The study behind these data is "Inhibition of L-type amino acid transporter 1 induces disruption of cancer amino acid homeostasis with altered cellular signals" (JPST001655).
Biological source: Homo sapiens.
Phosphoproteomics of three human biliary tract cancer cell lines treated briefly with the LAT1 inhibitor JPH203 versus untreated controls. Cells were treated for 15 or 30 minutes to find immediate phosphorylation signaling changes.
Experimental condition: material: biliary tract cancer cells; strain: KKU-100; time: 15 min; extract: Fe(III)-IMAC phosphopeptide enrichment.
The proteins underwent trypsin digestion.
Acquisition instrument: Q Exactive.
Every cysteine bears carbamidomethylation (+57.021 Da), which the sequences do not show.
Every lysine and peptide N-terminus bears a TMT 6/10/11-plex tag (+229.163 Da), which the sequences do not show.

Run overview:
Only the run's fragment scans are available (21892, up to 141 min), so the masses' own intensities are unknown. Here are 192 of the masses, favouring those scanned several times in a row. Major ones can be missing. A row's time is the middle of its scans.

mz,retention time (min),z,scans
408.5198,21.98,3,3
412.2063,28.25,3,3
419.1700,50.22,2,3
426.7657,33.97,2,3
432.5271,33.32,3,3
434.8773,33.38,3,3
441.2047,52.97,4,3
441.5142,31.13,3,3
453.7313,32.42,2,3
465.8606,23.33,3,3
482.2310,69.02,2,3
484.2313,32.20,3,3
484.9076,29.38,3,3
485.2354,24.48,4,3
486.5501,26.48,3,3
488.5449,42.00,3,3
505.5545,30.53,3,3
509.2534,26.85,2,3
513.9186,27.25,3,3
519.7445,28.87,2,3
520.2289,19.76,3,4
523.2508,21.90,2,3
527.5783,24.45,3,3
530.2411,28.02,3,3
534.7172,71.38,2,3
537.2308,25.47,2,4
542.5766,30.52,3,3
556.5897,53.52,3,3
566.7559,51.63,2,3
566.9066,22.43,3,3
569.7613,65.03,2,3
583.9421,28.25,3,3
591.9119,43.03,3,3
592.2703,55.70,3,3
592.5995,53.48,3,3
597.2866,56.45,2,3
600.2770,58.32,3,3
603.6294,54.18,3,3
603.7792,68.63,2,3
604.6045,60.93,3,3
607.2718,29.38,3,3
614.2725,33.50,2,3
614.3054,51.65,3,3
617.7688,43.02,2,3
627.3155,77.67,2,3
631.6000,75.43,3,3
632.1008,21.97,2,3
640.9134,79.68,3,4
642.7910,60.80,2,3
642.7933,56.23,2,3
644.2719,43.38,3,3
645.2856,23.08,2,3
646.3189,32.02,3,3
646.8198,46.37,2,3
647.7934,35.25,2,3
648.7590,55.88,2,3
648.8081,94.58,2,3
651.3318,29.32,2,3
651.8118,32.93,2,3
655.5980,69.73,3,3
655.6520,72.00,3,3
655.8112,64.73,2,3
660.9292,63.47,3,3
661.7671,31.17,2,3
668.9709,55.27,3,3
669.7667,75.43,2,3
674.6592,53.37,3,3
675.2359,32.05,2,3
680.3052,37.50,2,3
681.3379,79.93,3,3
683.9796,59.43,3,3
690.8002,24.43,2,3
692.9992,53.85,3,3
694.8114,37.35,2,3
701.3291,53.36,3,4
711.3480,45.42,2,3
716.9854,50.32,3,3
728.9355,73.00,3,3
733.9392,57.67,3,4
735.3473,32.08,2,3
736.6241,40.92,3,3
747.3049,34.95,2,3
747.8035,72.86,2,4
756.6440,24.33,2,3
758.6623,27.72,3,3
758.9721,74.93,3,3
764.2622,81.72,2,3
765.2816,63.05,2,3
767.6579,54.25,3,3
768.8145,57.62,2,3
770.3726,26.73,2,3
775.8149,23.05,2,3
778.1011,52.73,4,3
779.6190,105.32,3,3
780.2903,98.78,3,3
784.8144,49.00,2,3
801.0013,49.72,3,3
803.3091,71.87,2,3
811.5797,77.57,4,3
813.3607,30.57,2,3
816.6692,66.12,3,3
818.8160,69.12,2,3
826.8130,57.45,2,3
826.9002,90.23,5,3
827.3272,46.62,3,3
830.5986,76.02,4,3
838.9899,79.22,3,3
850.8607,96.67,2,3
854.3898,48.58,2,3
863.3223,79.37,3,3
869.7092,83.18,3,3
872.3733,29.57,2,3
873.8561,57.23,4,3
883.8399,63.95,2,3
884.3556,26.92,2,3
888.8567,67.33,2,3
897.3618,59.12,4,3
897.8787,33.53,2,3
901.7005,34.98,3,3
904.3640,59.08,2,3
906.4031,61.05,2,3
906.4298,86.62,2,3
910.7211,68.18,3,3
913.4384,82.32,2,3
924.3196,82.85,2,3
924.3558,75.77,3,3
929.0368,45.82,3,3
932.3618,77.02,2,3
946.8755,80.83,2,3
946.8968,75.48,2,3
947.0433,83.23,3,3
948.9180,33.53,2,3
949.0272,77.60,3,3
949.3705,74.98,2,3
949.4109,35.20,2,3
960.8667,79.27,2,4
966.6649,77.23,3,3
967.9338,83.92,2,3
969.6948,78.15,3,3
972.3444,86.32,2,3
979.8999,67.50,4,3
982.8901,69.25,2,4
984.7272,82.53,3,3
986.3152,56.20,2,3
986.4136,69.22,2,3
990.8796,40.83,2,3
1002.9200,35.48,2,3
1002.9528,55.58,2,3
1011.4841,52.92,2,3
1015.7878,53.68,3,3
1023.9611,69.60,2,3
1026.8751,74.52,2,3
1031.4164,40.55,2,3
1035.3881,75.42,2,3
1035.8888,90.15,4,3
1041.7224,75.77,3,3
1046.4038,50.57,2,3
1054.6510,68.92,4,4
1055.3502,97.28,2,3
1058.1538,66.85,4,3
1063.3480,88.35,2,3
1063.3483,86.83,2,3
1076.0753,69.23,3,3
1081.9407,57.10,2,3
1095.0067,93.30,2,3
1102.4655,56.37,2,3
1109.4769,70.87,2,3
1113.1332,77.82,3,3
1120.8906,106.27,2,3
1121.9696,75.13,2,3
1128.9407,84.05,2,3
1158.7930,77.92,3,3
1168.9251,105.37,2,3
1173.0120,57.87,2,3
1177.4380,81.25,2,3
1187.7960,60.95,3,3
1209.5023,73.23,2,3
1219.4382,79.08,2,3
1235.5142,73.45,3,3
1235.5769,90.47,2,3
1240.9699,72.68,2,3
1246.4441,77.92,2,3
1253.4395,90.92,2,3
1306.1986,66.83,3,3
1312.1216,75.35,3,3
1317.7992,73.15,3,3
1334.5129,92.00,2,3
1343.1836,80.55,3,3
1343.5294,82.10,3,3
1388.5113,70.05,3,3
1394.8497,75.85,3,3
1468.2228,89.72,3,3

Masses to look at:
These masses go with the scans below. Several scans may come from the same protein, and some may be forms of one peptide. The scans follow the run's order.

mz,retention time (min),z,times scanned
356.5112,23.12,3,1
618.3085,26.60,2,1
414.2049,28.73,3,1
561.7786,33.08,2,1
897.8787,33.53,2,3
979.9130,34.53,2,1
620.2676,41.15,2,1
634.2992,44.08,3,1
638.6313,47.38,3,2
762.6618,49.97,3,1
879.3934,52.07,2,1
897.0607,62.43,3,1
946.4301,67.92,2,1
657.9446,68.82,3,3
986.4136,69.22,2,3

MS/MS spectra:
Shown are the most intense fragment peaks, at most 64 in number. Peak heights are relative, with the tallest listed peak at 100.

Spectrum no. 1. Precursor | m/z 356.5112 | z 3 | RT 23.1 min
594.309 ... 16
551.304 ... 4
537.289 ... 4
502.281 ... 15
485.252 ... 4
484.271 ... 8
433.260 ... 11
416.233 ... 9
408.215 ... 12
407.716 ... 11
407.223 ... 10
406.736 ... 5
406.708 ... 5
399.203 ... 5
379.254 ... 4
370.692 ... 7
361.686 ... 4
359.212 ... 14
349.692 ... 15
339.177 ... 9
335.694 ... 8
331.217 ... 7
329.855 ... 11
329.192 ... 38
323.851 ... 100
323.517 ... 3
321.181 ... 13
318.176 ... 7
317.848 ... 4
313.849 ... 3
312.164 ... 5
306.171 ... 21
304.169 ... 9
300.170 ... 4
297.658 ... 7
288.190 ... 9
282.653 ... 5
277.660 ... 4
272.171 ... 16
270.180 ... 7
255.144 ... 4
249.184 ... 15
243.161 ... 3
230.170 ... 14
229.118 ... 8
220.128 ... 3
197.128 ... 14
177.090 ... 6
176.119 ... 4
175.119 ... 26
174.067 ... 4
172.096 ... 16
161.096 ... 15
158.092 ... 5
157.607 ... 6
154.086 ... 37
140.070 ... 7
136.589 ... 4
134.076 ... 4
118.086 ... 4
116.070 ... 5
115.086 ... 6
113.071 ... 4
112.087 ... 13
Proposed sequence: EGS[Phospho]RGPR 99%
Fragment ions:
ion	m/z
immonium R-NH3	112.087
y2++	136.589
y1-NH3	158.092
y1	175.119
cleaved tag	230.170
y2-NH3	255.144
y2	272.171
y5-H3PO4++	277.660
y6-H3PO4++	306.171
y3-NH3	312.164
b4-H3PO4++	321.181
precursor-H3PO4+++	323.851
y3	329.192
a1	331.217
b5-H3PO4++	349.692
b1	359.212
b2	416.233
b3-H3PO4	485.252

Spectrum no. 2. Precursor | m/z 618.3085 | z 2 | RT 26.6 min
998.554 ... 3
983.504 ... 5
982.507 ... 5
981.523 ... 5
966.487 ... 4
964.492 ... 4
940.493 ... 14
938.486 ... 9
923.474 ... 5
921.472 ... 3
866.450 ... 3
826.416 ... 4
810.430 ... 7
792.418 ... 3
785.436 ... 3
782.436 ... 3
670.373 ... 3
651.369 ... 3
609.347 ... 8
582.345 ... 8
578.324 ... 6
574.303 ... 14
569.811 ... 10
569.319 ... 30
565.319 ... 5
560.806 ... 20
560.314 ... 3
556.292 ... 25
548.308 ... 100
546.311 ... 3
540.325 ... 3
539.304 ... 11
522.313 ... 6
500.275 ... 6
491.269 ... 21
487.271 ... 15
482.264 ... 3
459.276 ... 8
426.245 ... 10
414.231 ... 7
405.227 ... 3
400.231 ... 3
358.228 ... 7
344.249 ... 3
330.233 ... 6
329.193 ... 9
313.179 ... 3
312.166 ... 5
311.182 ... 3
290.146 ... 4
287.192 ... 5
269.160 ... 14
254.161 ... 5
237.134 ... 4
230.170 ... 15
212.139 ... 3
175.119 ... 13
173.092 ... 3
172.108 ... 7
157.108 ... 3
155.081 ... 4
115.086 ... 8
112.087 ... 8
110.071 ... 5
Proposed sequence: GAES[Phospho]PRPGR 99%
Fragment ions:
ion	m/z
immonium R-NH3	112.087
y1-H2O	157.108
y1	175.119
cleaved tag	230.170
b1	287.192
y3-H2O	311.182
y3-NH3	312.166
y3	329.193
a2	330.233
b2	358.228
b6-H3PO4++	405.227
a3	459.276
b8-H3PO4++	482.264
b3	487.271
b4-H3PO4	556.292
y5-NH3	565.319
precursor-H3PO4++	569.319
y5	582.345
y6-H3PO4	651.369

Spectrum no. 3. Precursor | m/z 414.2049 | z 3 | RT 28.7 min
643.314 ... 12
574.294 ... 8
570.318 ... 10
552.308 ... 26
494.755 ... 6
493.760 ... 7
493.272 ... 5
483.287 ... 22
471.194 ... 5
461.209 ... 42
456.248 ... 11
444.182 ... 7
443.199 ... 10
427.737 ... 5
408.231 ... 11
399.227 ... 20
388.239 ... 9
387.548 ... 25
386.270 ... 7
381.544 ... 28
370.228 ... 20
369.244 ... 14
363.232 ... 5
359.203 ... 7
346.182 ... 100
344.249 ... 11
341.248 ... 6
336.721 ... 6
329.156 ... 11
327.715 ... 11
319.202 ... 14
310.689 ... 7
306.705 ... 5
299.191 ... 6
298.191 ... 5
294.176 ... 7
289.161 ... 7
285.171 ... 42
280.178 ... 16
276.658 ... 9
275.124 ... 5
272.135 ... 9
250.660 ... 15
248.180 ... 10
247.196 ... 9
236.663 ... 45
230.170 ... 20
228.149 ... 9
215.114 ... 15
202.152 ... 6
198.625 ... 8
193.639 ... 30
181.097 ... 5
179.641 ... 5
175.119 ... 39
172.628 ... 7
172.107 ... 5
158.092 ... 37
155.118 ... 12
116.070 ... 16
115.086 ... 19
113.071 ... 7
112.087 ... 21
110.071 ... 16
Proposed sequence: RNS[Phospho]LDGGGR 99%
Fragment ions:
ion	m/z
immonium R-NH3	112.087
y1-NH3	158.092
y1	175.119
b1++	193.639
y2-NH3	215.114
cleaved tag	230.170
b2++	250.660
y3-NH3	272.135
b3-H3PO4++	285.171
y3	289.161
y4-NH3	329.156
y4	346.182
precursor-H3PO4+++	381.544
b1	386.270
b5-H3PO4++	399.227
b6-H3PO4++	427.737
y5-H2O	443.199
y5-NH3	444.182
b7-H3PO4++	456.248
y5	461.209
b2-NH3	483.287
y6	574.294
y7-H3PO4	643.314

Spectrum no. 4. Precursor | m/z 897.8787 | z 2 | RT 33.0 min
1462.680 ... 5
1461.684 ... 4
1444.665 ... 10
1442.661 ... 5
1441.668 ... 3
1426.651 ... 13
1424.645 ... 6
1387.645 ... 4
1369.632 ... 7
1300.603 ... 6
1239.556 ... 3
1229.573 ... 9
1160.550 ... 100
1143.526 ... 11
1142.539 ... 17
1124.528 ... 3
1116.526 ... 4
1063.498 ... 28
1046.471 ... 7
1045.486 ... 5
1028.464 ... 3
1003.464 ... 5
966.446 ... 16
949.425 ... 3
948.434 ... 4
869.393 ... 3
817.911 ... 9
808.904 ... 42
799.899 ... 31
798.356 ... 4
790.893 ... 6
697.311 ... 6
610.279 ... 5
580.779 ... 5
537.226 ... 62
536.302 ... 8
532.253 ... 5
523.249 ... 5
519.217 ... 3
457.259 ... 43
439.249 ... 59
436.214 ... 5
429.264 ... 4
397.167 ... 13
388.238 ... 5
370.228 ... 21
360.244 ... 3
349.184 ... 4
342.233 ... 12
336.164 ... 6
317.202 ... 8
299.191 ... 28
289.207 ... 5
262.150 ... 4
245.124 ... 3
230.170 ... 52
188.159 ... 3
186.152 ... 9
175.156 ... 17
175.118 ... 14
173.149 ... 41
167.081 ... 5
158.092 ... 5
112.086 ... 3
Proposed sequence: S[Phospho]AS[Phospho]PPPATSSSSSSR 99%
Fragment ions:
ion	m/z
immonium R-NH3	112.086
y1-NH3	158.092
y1	175.118
cleaved tag	230.170
y2-NH3	245.124
y2	262.150
y3	349.184
b2-H3PO4	370.228
b1	397.167
y4	436.214
y5	523.249
y11++	532.253
b3-H3PO4	537.226
y12++	580.779
y6	610.279
y7	697.311
y8	798.356
y9	869.393
y10-H2O	948.434
y10-NH3	949.425
y10	966.446
y11-H2O	1045.486
y11-NH3	1046.471
y11	1063.498
y12-H2O	1142.539
y12-NH3	1143.526
y12	1160.550
y13-H3PO4	1229.573
y14-H3PO4	1300.603

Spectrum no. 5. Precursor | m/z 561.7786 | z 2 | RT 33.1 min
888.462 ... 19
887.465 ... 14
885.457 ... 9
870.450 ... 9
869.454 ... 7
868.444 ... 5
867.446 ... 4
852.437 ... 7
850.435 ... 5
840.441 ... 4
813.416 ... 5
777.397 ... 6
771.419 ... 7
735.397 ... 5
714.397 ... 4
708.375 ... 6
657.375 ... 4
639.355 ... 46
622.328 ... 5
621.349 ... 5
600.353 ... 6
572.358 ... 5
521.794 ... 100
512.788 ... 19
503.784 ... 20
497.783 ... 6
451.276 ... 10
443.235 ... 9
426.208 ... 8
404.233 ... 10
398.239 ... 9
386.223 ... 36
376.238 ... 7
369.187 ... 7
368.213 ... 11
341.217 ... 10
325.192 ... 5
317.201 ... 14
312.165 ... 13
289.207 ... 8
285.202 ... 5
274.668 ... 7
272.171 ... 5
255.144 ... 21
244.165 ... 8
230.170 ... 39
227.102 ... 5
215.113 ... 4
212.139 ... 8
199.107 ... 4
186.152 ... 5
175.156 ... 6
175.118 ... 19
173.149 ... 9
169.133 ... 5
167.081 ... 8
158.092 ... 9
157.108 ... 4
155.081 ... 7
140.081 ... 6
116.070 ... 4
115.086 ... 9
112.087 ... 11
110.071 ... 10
Proposed sequence: SS[Phospho]PVGGGPR 99%
Fragment ions:
ion	m/z
immonium R-NH3	112.087
y1-H2O	157.108
y1-NH3	158.092
y1	175.118
cleaved tag	230.170
y2-NH3	255.144
y2	272.171
a1	289.207
y3-NH3	312.165
b1	317.201
y4-NH3	369.187
b2-H3PO4	386.223
y5-NH3	426.208
y5	443.235
precursor-H3PO4++	512.788
y7-NH3	622.328
y7	639.355
y8-H3PO4	708.375

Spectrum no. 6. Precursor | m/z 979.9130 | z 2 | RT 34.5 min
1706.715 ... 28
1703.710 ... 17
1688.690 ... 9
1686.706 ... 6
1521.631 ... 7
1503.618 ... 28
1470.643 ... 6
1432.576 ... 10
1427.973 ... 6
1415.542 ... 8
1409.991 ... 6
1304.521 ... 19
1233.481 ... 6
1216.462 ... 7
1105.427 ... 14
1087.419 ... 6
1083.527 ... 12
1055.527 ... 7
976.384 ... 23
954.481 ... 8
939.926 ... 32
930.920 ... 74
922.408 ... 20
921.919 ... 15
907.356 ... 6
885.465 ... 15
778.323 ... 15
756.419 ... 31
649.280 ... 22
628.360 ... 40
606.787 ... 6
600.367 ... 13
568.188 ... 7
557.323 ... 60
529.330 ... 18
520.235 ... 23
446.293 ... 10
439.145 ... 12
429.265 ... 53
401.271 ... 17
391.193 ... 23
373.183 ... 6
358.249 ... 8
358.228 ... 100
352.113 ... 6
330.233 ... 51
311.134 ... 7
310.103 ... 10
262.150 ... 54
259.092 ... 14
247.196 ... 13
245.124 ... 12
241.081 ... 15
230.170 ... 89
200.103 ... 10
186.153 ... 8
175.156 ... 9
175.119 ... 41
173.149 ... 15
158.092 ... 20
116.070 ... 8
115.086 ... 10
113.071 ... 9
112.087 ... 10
Proposed sequence: QAQAQES[Phospho]EEEEESR 99%
Fragment ions:
ion	m/z
immonium R-NH3	112.087
y1-NH3	158.092
y1	175.119
internal AQ	200.103
cleaved tag	230.170
internal EE-H2O	241.081
y2-NH3	245.124
internal EE	259.092
y2	262.150
a1	330.233
b1	358.228
y3-H2O	373.183
y3	391.193
a2	401.271
b2	429.265
y4	520.235
a3	529.330
b3	557.323
a4	600.367
b4	628.360
y5	649.280
b5	756.419
y6	778.323
b6	885.465
y7	907.356
precursor-H3PO4++	930.920
b7-H3PO4	954.481
y8-H3PO4	976.384
b8-H3PO4	1083.527
y9-H3PO4	1105.427
y10-H3PO4	1233.481
y11-H3PO4	1304.521
y12-H3PO4	1432.576
b11-H3PO4	1470.643
y13-H3PO4	1503.618

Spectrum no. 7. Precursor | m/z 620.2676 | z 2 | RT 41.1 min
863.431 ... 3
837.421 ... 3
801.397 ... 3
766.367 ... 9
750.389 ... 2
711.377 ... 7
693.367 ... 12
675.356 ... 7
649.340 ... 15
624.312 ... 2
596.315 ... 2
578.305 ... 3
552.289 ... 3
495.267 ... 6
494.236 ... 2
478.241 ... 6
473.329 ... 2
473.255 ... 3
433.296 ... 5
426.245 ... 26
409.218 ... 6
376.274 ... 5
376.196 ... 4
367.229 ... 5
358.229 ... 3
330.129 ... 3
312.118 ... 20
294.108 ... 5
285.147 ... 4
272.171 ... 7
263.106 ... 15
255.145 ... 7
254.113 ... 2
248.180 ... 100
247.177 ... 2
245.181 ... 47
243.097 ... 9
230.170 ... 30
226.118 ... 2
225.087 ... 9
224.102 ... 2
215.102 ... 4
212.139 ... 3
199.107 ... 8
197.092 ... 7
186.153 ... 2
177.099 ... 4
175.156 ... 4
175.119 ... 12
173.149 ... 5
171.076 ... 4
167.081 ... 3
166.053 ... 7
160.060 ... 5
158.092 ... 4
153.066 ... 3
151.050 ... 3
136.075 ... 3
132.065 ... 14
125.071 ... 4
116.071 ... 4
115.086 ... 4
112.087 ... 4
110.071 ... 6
Proposed sequence: HNST[Phospho]DLPM[Oxidation] 55% or HNS[Phospho]TDLPM[Oxidation] 35%
Fragment ions for the first candidate:
ion	m/z
immonium H	110.071
y1	166.053
y2-CH4SO	199.107
cleaved tag	230.170
y2	263.106
b1	367.229
y3	376.196
b5-H3PO4	766.367

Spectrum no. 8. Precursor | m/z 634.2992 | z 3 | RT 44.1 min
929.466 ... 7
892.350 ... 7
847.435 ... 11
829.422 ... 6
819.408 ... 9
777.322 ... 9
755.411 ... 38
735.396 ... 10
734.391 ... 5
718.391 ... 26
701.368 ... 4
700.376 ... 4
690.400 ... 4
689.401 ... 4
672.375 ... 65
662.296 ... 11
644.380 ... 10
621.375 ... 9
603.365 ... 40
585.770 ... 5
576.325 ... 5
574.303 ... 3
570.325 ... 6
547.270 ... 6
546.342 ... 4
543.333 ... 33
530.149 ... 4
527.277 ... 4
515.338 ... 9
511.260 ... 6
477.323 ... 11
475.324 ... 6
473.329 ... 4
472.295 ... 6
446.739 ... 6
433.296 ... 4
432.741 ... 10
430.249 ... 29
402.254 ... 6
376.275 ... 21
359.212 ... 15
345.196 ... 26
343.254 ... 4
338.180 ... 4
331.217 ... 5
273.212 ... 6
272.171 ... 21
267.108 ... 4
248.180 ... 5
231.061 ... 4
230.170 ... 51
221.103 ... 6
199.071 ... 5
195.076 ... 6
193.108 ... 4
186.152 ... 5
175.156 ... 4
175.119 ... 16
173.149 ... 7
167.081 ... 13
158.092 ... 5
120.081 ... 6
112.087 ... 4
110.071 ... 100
Proposed sequence: EAIEM[Oxidation]HEN[Deamidated]GS[Phospho]TK 90%
Fragment ions:
ion	m/z
immonium H	110.071
cleaved tag	230.170
internal HE	267.108
a1	331.217
b1	359.212
y1	376.275
a2	402.254
b2	430.249
y2	477.323
a3	515.338
b3	543.333
y3-H3PO4	546.342
y4-H3PO4	603.365
a4	644.380
b4	672.375
y5-H3PO4	718.391
b5-CH4SO	755.411
b5	819.408
y6-H3PO4	847.435

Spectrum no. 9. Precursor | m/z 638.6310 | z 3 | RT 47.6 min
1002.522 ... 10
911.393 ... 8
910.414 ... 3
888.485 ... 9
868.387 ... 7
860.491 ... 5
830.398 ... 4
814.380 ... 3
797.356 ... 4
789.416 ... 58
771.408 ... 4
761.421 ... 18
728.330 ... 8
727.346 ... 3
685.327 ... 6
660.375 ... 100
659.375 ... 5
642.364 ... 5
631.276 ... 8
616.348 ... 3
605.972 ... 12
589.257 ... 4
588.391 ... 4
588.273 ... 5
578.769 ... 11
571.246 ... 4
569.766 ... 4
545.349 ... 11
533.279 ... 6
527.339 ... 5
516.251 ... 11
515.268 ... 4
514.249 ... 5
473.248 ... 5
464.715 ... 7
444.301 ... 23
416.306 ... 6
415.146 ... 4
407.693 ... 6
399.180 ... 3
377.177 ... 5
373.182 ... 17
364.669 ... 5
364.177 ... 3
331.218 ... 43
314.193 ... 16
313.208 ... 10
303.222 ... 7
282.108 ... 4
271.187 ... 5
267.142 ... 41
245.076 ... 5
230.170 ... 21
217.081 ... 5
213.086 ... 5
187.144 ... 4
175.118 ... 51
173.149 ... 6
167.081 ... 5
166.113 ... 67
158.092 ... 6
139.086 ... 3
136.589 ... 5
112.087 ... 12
Proposed sequence: TLTDEVNS[Phospho]PDSDRR 99%
Fragment ions:
ion	m/z
immonium R-NH3	112.087
y1-NH3	158.092
y2++	166.113
y1	175.118
internal PD	213.086
internal TD	217.081
cleaved tag	230.170
internal DE	245.076
y4++	267.142
a1	303.222
y2-H2O	313.208
y2-NH3	314.193
b1	331.218
y6-H2O++	364.177
y6-NH3++	364.669
y6++	373.182
y7-H3PO4++	407.693
internal PDSD	415.146
a2	416.306
b2	444.301
y8-H3PO4++	464.715
y9-H3PO4++	514.249
y4-H2O	515.268
y4-NH3	516.251
b3-H2O	527.339
y4	533.279
b3	545.349
internal PDSDR	571.246
y10-H3PO4++	578.769
precursor-H3PO4+++	605.972
y5-NH3	631.276
b4-H2O	642.364
b4	660.375
y6-H2O	727.346
y6-NH3	728.330
a5	761.421
b5-H2O	771.408
b5	789.416
y7-H3PO4	814.380
a6	860.491
b6	888.485
b7	1002.522

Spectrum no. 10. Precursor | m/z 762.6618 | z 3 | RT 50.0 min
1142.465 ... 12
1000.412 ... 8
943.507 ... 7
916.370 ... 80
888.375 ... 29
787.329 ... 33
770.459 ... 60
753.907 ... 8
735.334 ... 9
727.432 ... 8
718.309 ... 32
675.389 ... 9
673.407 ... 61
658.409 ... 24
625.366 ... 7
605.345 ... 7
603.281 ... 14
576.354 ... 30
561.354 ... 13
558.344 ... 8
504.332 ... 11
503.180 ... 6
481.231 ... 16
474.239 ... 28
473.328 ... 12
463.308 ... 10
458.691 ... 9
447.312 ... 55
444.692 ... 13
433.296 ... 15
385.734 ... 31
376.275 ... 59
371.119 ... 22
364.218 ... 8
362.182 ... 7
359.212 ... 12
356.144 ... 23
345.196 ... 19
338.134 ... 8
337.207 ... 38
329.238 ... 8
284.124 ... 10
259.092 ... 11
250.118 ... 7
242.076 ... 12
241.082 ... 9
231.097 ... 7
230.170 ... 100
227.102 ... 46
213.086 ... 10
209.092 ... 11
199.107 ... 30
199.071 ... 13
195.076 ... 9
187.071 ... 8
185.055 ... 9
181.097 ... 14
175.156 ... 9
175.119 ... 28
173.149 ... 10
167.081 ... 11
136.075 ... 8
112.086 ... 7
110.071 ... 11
Proposed sequence: EDEDS[Phospho]EPEEM[Oxidation]PPEAK 99%
Fragment ions:
ion	m/z
internal EP-CO	199.107
internal EP-H2O	209.092
internal EP	227.102
cleaved tag	230.170
internal EE-CO	231.097
internal EE-H2O	241.082
internal EE	259.092
y4++	337.207
internal EPE-H2O	338.134
internal EPE	356.144
b1	359.212
y1	376.275
y5++	385.734
y2	447.312
b2	474.239
internal PEEM[Oxidation]	503.180
y3-H2O	558.344
y3	576.354
b3	603.281
y4	673.407
b4	718.309
y5	770.459
b5-H3PO4	787.329
b6-H3PO4	916.370
b8-H3PO4	1142.465

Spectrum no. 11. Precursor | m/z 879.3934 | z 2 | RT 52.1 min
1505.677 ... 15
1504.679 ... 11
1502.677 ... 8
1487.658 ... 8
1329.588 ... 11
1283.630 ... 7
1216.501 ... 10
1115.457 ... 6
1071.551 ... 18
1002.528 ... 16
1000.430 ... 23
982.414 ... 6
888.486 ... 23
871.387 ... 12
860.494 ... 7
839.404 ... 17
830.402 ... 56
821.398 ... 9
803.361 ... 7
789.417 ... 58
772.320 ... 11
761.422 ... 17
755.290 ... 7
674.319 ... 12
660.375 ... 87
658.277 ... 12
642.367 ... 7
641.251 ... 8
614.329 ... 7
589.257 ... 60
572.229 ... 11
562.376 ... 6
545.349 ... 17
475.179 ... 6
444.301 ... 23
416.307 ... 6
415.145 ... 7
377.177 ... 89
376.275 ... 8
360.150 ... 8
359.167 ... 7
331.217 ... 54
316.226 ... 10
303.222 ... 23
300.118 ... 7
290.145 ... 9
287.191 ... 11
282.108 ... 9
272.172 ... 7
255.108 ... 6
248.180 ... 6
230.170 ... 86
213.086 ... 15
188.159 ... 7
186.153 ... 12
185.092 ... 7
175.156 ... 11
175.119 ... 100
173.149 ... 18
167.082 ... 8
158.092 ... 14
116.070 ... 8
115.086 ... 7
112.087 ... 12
Compared with scan 9, this peptide measures about 156.10 Da lighter. The peaks in common include scan 9's b1, b2, b3, b4, b5, b6, b7 and y1. Shifted by that mass: scan 9's y4 to 377.177 (y3 here).
Proposed sequence: TLTDEVNS[Phospho]PDSDR 99%
Fragment ions:
ion	m/z
immonium R-NH3	112.087
y1-NH3	158.092
y1	175.119
internal PD-CO	185.092
internal PD	213.086
cleaved tag	230.170
internal PDS-H2O	282.108
y2	290.145
internal PDS	300.118
a1	303.222
b1	331.217
y3-H2O	359.167
y3-NH3	360.150
y3	377.177
internal PDSD	415.145
a2	416.307
b2	444.301
y4-NH3	475.179
b3	545.349
y5-NH3	572.229
y5	589.257
b4-H2O	642.367
y6-H3PO4	658.277
b4	660.375
a5	761.422
y7-H3PO4	772.320
b5	789.417
precursor-H3PO4++	830.402
a6	860.494
y8-H3PO4	871.387
b6	888.486
y9-H3PO4	1000.430
b7	1002.528
b8-H3PO4	1071.551
y10-H3PO4	1115.457
y11-H3PO4	1216.501
b10-H3PO4	1283.630
y12-H3PO4	1329.588

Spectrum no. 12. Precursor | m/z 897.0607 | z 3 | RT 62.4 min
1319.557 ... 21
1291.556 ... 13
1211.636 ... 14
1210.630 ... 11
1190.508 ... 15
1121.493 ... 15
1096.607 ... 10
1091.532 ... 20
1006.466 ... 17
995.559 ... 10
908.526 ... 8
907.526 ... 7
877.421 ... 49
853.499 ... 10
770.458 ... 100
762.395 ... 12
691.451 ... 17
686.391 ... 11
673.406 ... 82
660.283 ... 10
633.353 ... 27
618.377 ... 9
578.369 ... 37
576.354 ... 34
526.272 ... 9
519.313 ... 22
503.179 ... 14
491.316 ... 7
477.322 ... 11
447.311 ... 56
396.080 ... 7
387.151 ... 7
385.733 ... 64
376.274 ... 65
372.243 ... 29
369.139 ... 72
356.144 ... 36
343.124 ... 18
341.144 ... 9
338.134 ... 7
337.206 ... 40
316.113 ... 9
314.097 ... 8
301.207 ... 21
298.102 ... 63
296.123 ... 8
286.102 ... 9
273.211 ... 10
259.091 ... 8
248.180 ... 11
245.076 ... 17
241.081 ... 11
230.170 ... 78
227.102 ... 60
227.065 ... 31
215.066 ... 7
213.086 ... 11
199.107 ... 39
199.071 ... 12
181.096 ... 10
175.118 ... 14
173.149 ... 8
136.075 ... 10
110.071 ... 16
Against scan 10, the neutral mass is about 403.20 Da heavier. The peaks in common include scan 10's y1, y2, y3, y4, y4++, y5 and y5++. Shifted by that mass: scan 10's b1 to 762.395 (b5 here), b2 to 877.421 (b6 here), b3 to 1006.466 (b7 here), b4 to 1121.493 (b8 here).
Proposed sequence: AAFNEDEDS[Phospho]EPEEM[Oxidation]PPEAK 99%
Fragment ions:
ion	m/z
internal EP-CO	199.107
internal ED-H2O	227.065
internal EP	227.102
cleaved tag	230.170
internal EE-H2O	241.081
internal ED	245.076
internal EE	259.091
a1	273.211
b1	301.207
y4++	337.206
internal EPE-H2O	338.134
internal EPE	356.144
b2	372.243
y1	376.274
y5++	385.733
y2	447.311
a3	491.316
internal PEEM[Oxidation]	503.179
b3	519.313
y3	576.354
b4	633.353
y4	673.406
b5	762.395
y5	770.458
y6-CH4SO	853.499
b6	877.421
b7	1006.466
b8	1121.493
b9-H3PO4	1190.508
b10-H3PO4	1319.557

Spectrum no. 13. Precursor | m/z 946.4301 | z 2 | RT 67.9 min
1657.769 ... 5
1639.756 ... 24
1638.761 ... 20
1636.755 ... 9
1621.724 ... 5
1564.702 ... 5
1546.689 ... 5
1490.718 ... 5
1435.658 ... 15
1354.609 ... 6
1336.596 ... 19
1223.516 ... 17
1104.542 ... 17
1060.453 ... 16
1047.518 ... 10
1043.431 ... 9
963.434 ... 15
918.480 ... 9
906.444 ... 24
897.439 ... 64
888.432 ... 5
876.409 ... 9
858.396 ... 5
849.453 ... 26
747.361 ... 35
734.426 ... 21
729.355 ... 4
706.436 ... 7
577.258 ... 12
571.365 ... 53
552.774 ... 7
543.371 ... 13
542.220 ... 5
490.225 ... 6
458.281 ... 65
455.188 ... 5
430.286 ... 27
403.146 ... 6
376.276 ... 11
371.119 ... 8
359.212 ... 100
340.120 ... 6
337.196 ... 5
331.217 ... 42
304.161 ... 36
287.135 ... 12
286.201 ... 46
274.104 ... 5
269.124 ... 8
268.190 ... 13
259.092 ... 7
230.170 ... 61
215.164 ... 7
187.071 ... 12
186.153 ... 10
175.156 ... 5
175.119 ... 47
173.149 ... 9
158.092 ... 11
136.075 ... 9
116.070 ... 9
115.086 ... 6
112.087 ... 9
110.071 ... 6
Proposed sequence: EVLYDS[Phospho]EGLSGEER 99%
Fragment ions:
ion	m/z
immonium R-NH3	112.087
immonium Y	136.075
y1-NH3	158.092
y1	175.119
internal EG	187.071
cleaved tag	230.170
internal EE	259.092
internal SGE	274.104
y2-NH3	287.135
y2	304.161
a1	331.217
b1	359.212
internal SGEE	403.146
a2	430.286
b2	458.281
y4	490.225
a3	543.371
b3	571.365
y5	577.258
a4	706.436
y7-H2O	729.355
b4	734.426
y7	747.361
b5	849.453
y8-H2O	858.396
y8	876.409
precursor-H3PO4++	897.439
b6-H3PO4	918.480
b7-H3PO4	1047.518
y10-H3PO4	1060.453
b8-H3PO4	1104.542
y11-H3PO4	1223.516
y12-H3PO4	1336.596
y13-H3PO4	1435.658
b12-H3PO4	1490.718

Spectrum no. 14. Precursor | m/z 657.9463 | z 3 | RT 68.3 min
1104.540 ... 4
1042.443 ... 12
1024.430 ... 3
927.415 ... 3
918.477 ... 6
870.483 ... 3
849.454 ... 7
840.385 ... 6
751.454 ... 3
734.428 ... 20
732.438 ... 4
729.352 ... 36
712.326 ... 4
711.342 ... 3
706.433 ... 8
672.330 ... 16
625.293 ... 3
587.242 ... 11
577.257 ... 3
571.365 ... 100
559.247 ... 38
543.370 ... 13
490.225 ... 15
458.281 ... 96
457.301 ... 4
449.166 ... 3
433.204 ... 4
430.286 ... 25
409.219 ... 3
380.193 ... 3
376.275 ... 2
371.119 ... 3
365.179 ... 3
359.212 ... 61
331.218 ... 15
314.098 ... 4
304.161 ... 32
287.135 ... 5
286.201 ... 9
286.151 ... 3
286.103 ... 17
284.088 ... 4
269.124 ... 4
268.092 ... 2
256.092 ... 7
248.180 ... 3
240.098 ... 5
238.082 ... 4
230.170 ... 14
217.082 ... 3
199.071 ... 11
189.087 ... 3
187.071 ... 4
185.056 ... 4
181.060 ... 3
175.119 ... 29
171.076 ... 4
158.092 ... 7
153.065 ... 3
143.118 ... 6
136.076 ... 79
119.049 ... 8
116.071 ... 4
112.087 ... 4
Against scan 13, this peptide measures about 79.97 Da heavier. Shared peaks include scan 13's b1, b2, b3, b4, b5, y1, y2 and y4.
Proposed sequence: EVLYDS[Phospho]EGLS[Phospho]GEER 99%
Fragment ions:
ion	m/z
immonium R-NH3	112.087
immonium Y	136.076
y1-NH3	158.092
y1	175.119
internal EG	187.071
cleaved tag	230.170
y2-H2O	286.151
y2-NH3	287.135
y2	304.161
a1	331.218
b1	359.212
y7-H3PO4++	365.179
a2	430.286
y3	433.204
b2	458.281
y4	490.225
a3	543.370
y5-H3PO4	559.247
b3	571.365
y6-H3PO4	672.330
a4	706.433
y7-H3PO4	729.352
b4	734.428
b5	849.454
b6-H3PO4	918.477
b8-H3PO4	1104.540

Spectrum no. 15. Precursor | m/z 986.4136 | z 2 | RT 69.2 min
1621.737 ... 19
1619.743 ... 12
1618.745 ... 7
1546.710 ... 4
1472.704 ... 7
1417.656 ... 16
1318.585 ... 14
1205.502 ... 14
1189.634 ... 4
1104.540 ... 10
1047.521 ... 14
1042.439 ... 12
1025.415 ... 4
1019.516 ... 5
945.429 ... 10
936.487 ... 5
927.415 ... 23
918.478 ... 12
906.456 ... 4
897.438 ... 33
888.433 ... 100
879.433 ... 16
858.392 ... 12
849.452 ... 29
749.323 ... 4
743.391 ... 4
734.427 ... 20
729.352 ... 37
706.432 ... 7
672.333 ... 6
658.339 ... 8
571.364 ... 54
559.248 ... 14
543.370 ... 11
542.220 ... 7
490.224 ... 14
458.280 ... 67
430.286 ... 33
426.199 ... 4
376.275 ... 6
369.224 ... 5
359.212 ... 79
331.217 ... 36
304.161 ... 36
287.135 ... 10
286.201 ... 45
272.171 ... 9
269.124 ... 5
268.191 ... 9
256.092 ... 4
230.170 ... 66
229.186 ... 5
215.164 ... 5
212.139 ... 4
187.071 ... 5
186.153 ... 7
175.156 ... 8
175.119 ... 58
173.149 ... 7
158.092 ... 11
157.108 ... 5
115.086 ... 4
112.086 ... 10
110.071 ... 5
The same neutral mass as scan 14, at another charge. Shared peaks include that scan's b1, b2, b3, b4, b5, y1, y2 and y4.
Proposed sequence: EVLYDS[Phospho]EGLS[Phospho]GEER 99%
Fragment ions:
ion	m/z
immonium R-NH3	112.086
y1-H2O	157.108
y1-NH3	158.092
y1	175.119
internal EG	187.071
cleaved tag	230.170
y2-NH3	287.135
y2	304.161
a1	331.217
b1	359.212
a2	430.286
b2	458.280
y4	490.224
a3	543.370
y5-H3PO4	559.248
b3	571.364
y6-H3PO4	672.333
a4	706.432
y7-H3PO4	729.352
b4	734.427
b5	849.452
y8-H3PO4	858.392
b6-H3PO4	918.478
b7-H3PO4	1047.521
b8-H3PO4	1104.540

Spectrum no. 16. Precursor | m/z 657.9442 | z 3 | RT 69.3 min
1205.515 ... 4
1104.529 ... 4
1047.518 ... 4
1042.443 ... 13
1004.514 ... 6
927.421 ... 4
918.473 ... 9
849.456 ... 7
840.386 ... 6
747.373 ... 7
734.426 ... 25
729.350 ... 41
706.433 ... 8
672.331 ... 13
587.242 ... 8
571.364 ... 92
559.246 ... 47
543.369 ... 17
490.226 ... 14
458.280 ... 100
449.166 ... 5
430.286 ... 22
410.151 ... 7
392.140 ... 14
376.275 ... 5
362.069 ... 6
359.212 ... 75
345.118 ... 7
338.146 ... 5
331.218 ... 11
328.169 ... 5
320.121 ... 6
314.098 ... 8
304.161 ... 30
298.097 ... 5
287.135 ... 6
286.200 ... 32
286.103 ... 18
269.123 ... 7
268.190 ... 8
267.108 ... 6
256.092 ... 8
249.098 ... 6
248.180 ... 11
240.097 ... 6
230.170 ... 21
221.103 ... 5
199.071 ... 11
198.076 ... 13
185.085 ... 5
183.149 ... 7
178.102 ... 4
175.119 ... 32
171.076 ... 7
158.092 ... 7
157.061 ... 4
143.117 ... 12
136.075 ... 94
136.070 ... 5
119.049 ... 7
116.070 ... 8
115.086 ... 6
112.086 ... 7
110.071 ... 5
Same neutral mass as scan 15, at another charge and at about the same time. Recurring here: that scan's b1, b2, b3, b4, b5, y1, y2 and y4.
Proposed sequence: EVLYDS[Phospho]EGLS[Phospho]GEER 99%
Fragment ions:
ion	m/z
immonium R-NH3	112.086
immonium Y	136.075
y1-NH3	158.092
y1	175.119
cleaved tag	230.170
y2-NH3	287.135
y2	304.161
a1	331.218
b1	359.212
a2	430.286
b2	458.280
y4	490.226
a3	543.369
y5-H3PO4	559.246
b3	571.364
y6-H3PO4	672.331
a4	706.433
y7-H3PO4	729.350
b4	734.426
b5	849.456
b6-H3PO4	918.473
b7-H3PO4	1047.518
b8-H3PO4	1104.529

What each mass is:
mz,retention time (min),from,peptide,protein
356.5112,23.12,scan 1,EGS[Phospho]RGPR,DDX21
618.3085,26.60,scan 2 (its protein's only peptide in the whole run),GAES[Phospho]PRPGR,TAP1 (rests on one peptide)
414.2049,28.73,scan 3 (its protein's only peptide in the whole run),RNS[Phospho]LDGGGR,KIF1C (rests on one peptide)
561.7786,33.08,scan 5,SS[Phospho]PVGGGPR,CDC42EP1
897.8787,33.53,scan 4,S[Phospho]AS[Phospho]PPPATSSSSSSR,SCAF1
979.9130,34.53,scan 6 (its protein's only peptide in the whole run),QAQAQES[Phospho]EEEEESR,DNAJC17 (rests on one peptide)
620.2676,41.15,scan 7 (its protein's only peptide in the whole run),HNST[Phospho]DLPM[Oxidation] (site uncertain),FRS2 (rests on one peptide)
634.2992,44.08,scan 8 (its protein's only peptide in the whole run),EAIEM[Oxidation]HEN[Deamidated]GS[Phospho]TK,HEG1 (rests on one peptide)
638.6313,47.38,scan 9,TLTDEVNS[Phospho]PDSDRR,SMARCC2
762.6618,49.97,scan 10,EDEDS[Phospho]EPEEM[Oxidation]PPEAK,PCNP
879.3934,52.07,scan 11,TLTDEVNS[Phospho]PDSDR,SMARCC2
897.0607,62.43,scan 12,AAFNEDEDS[Phospho]EPEEM[Oxidation]PPEAK,PCNP
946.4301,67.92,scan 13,EVLYDS[Phospho]EGLSGEER,SCAF1
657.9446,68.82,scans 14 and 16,EVLYDS[Phospho]EGLS[Phospho]GEER,SCAF1
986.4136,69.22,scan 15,EVLYDS[Phospho]EGLS[Phospho]GEER,SCAF1

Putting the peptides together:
- Scans 4, 13, 14, 15 and 16: 2 peptides of Splicing factor, arginine/serine-rich 19 (SCAF1, Q9H7N4). These scans cover residues 612-626 and 729-742 of its 1312 residues.
- Scans 9 and 11: 2 peptides of SWI/SNF complex subunit SMARCC2 (SMARCC2, Q8TAQ2). These scans cover residues 276-289 of its 1214 residues.
- Scans 10 and 12: 2 peptides of PEST proteolytic signal-containing nuclear protein (PCNP, Q8WW12). These scans cover residues 111-129 of its 178 residues.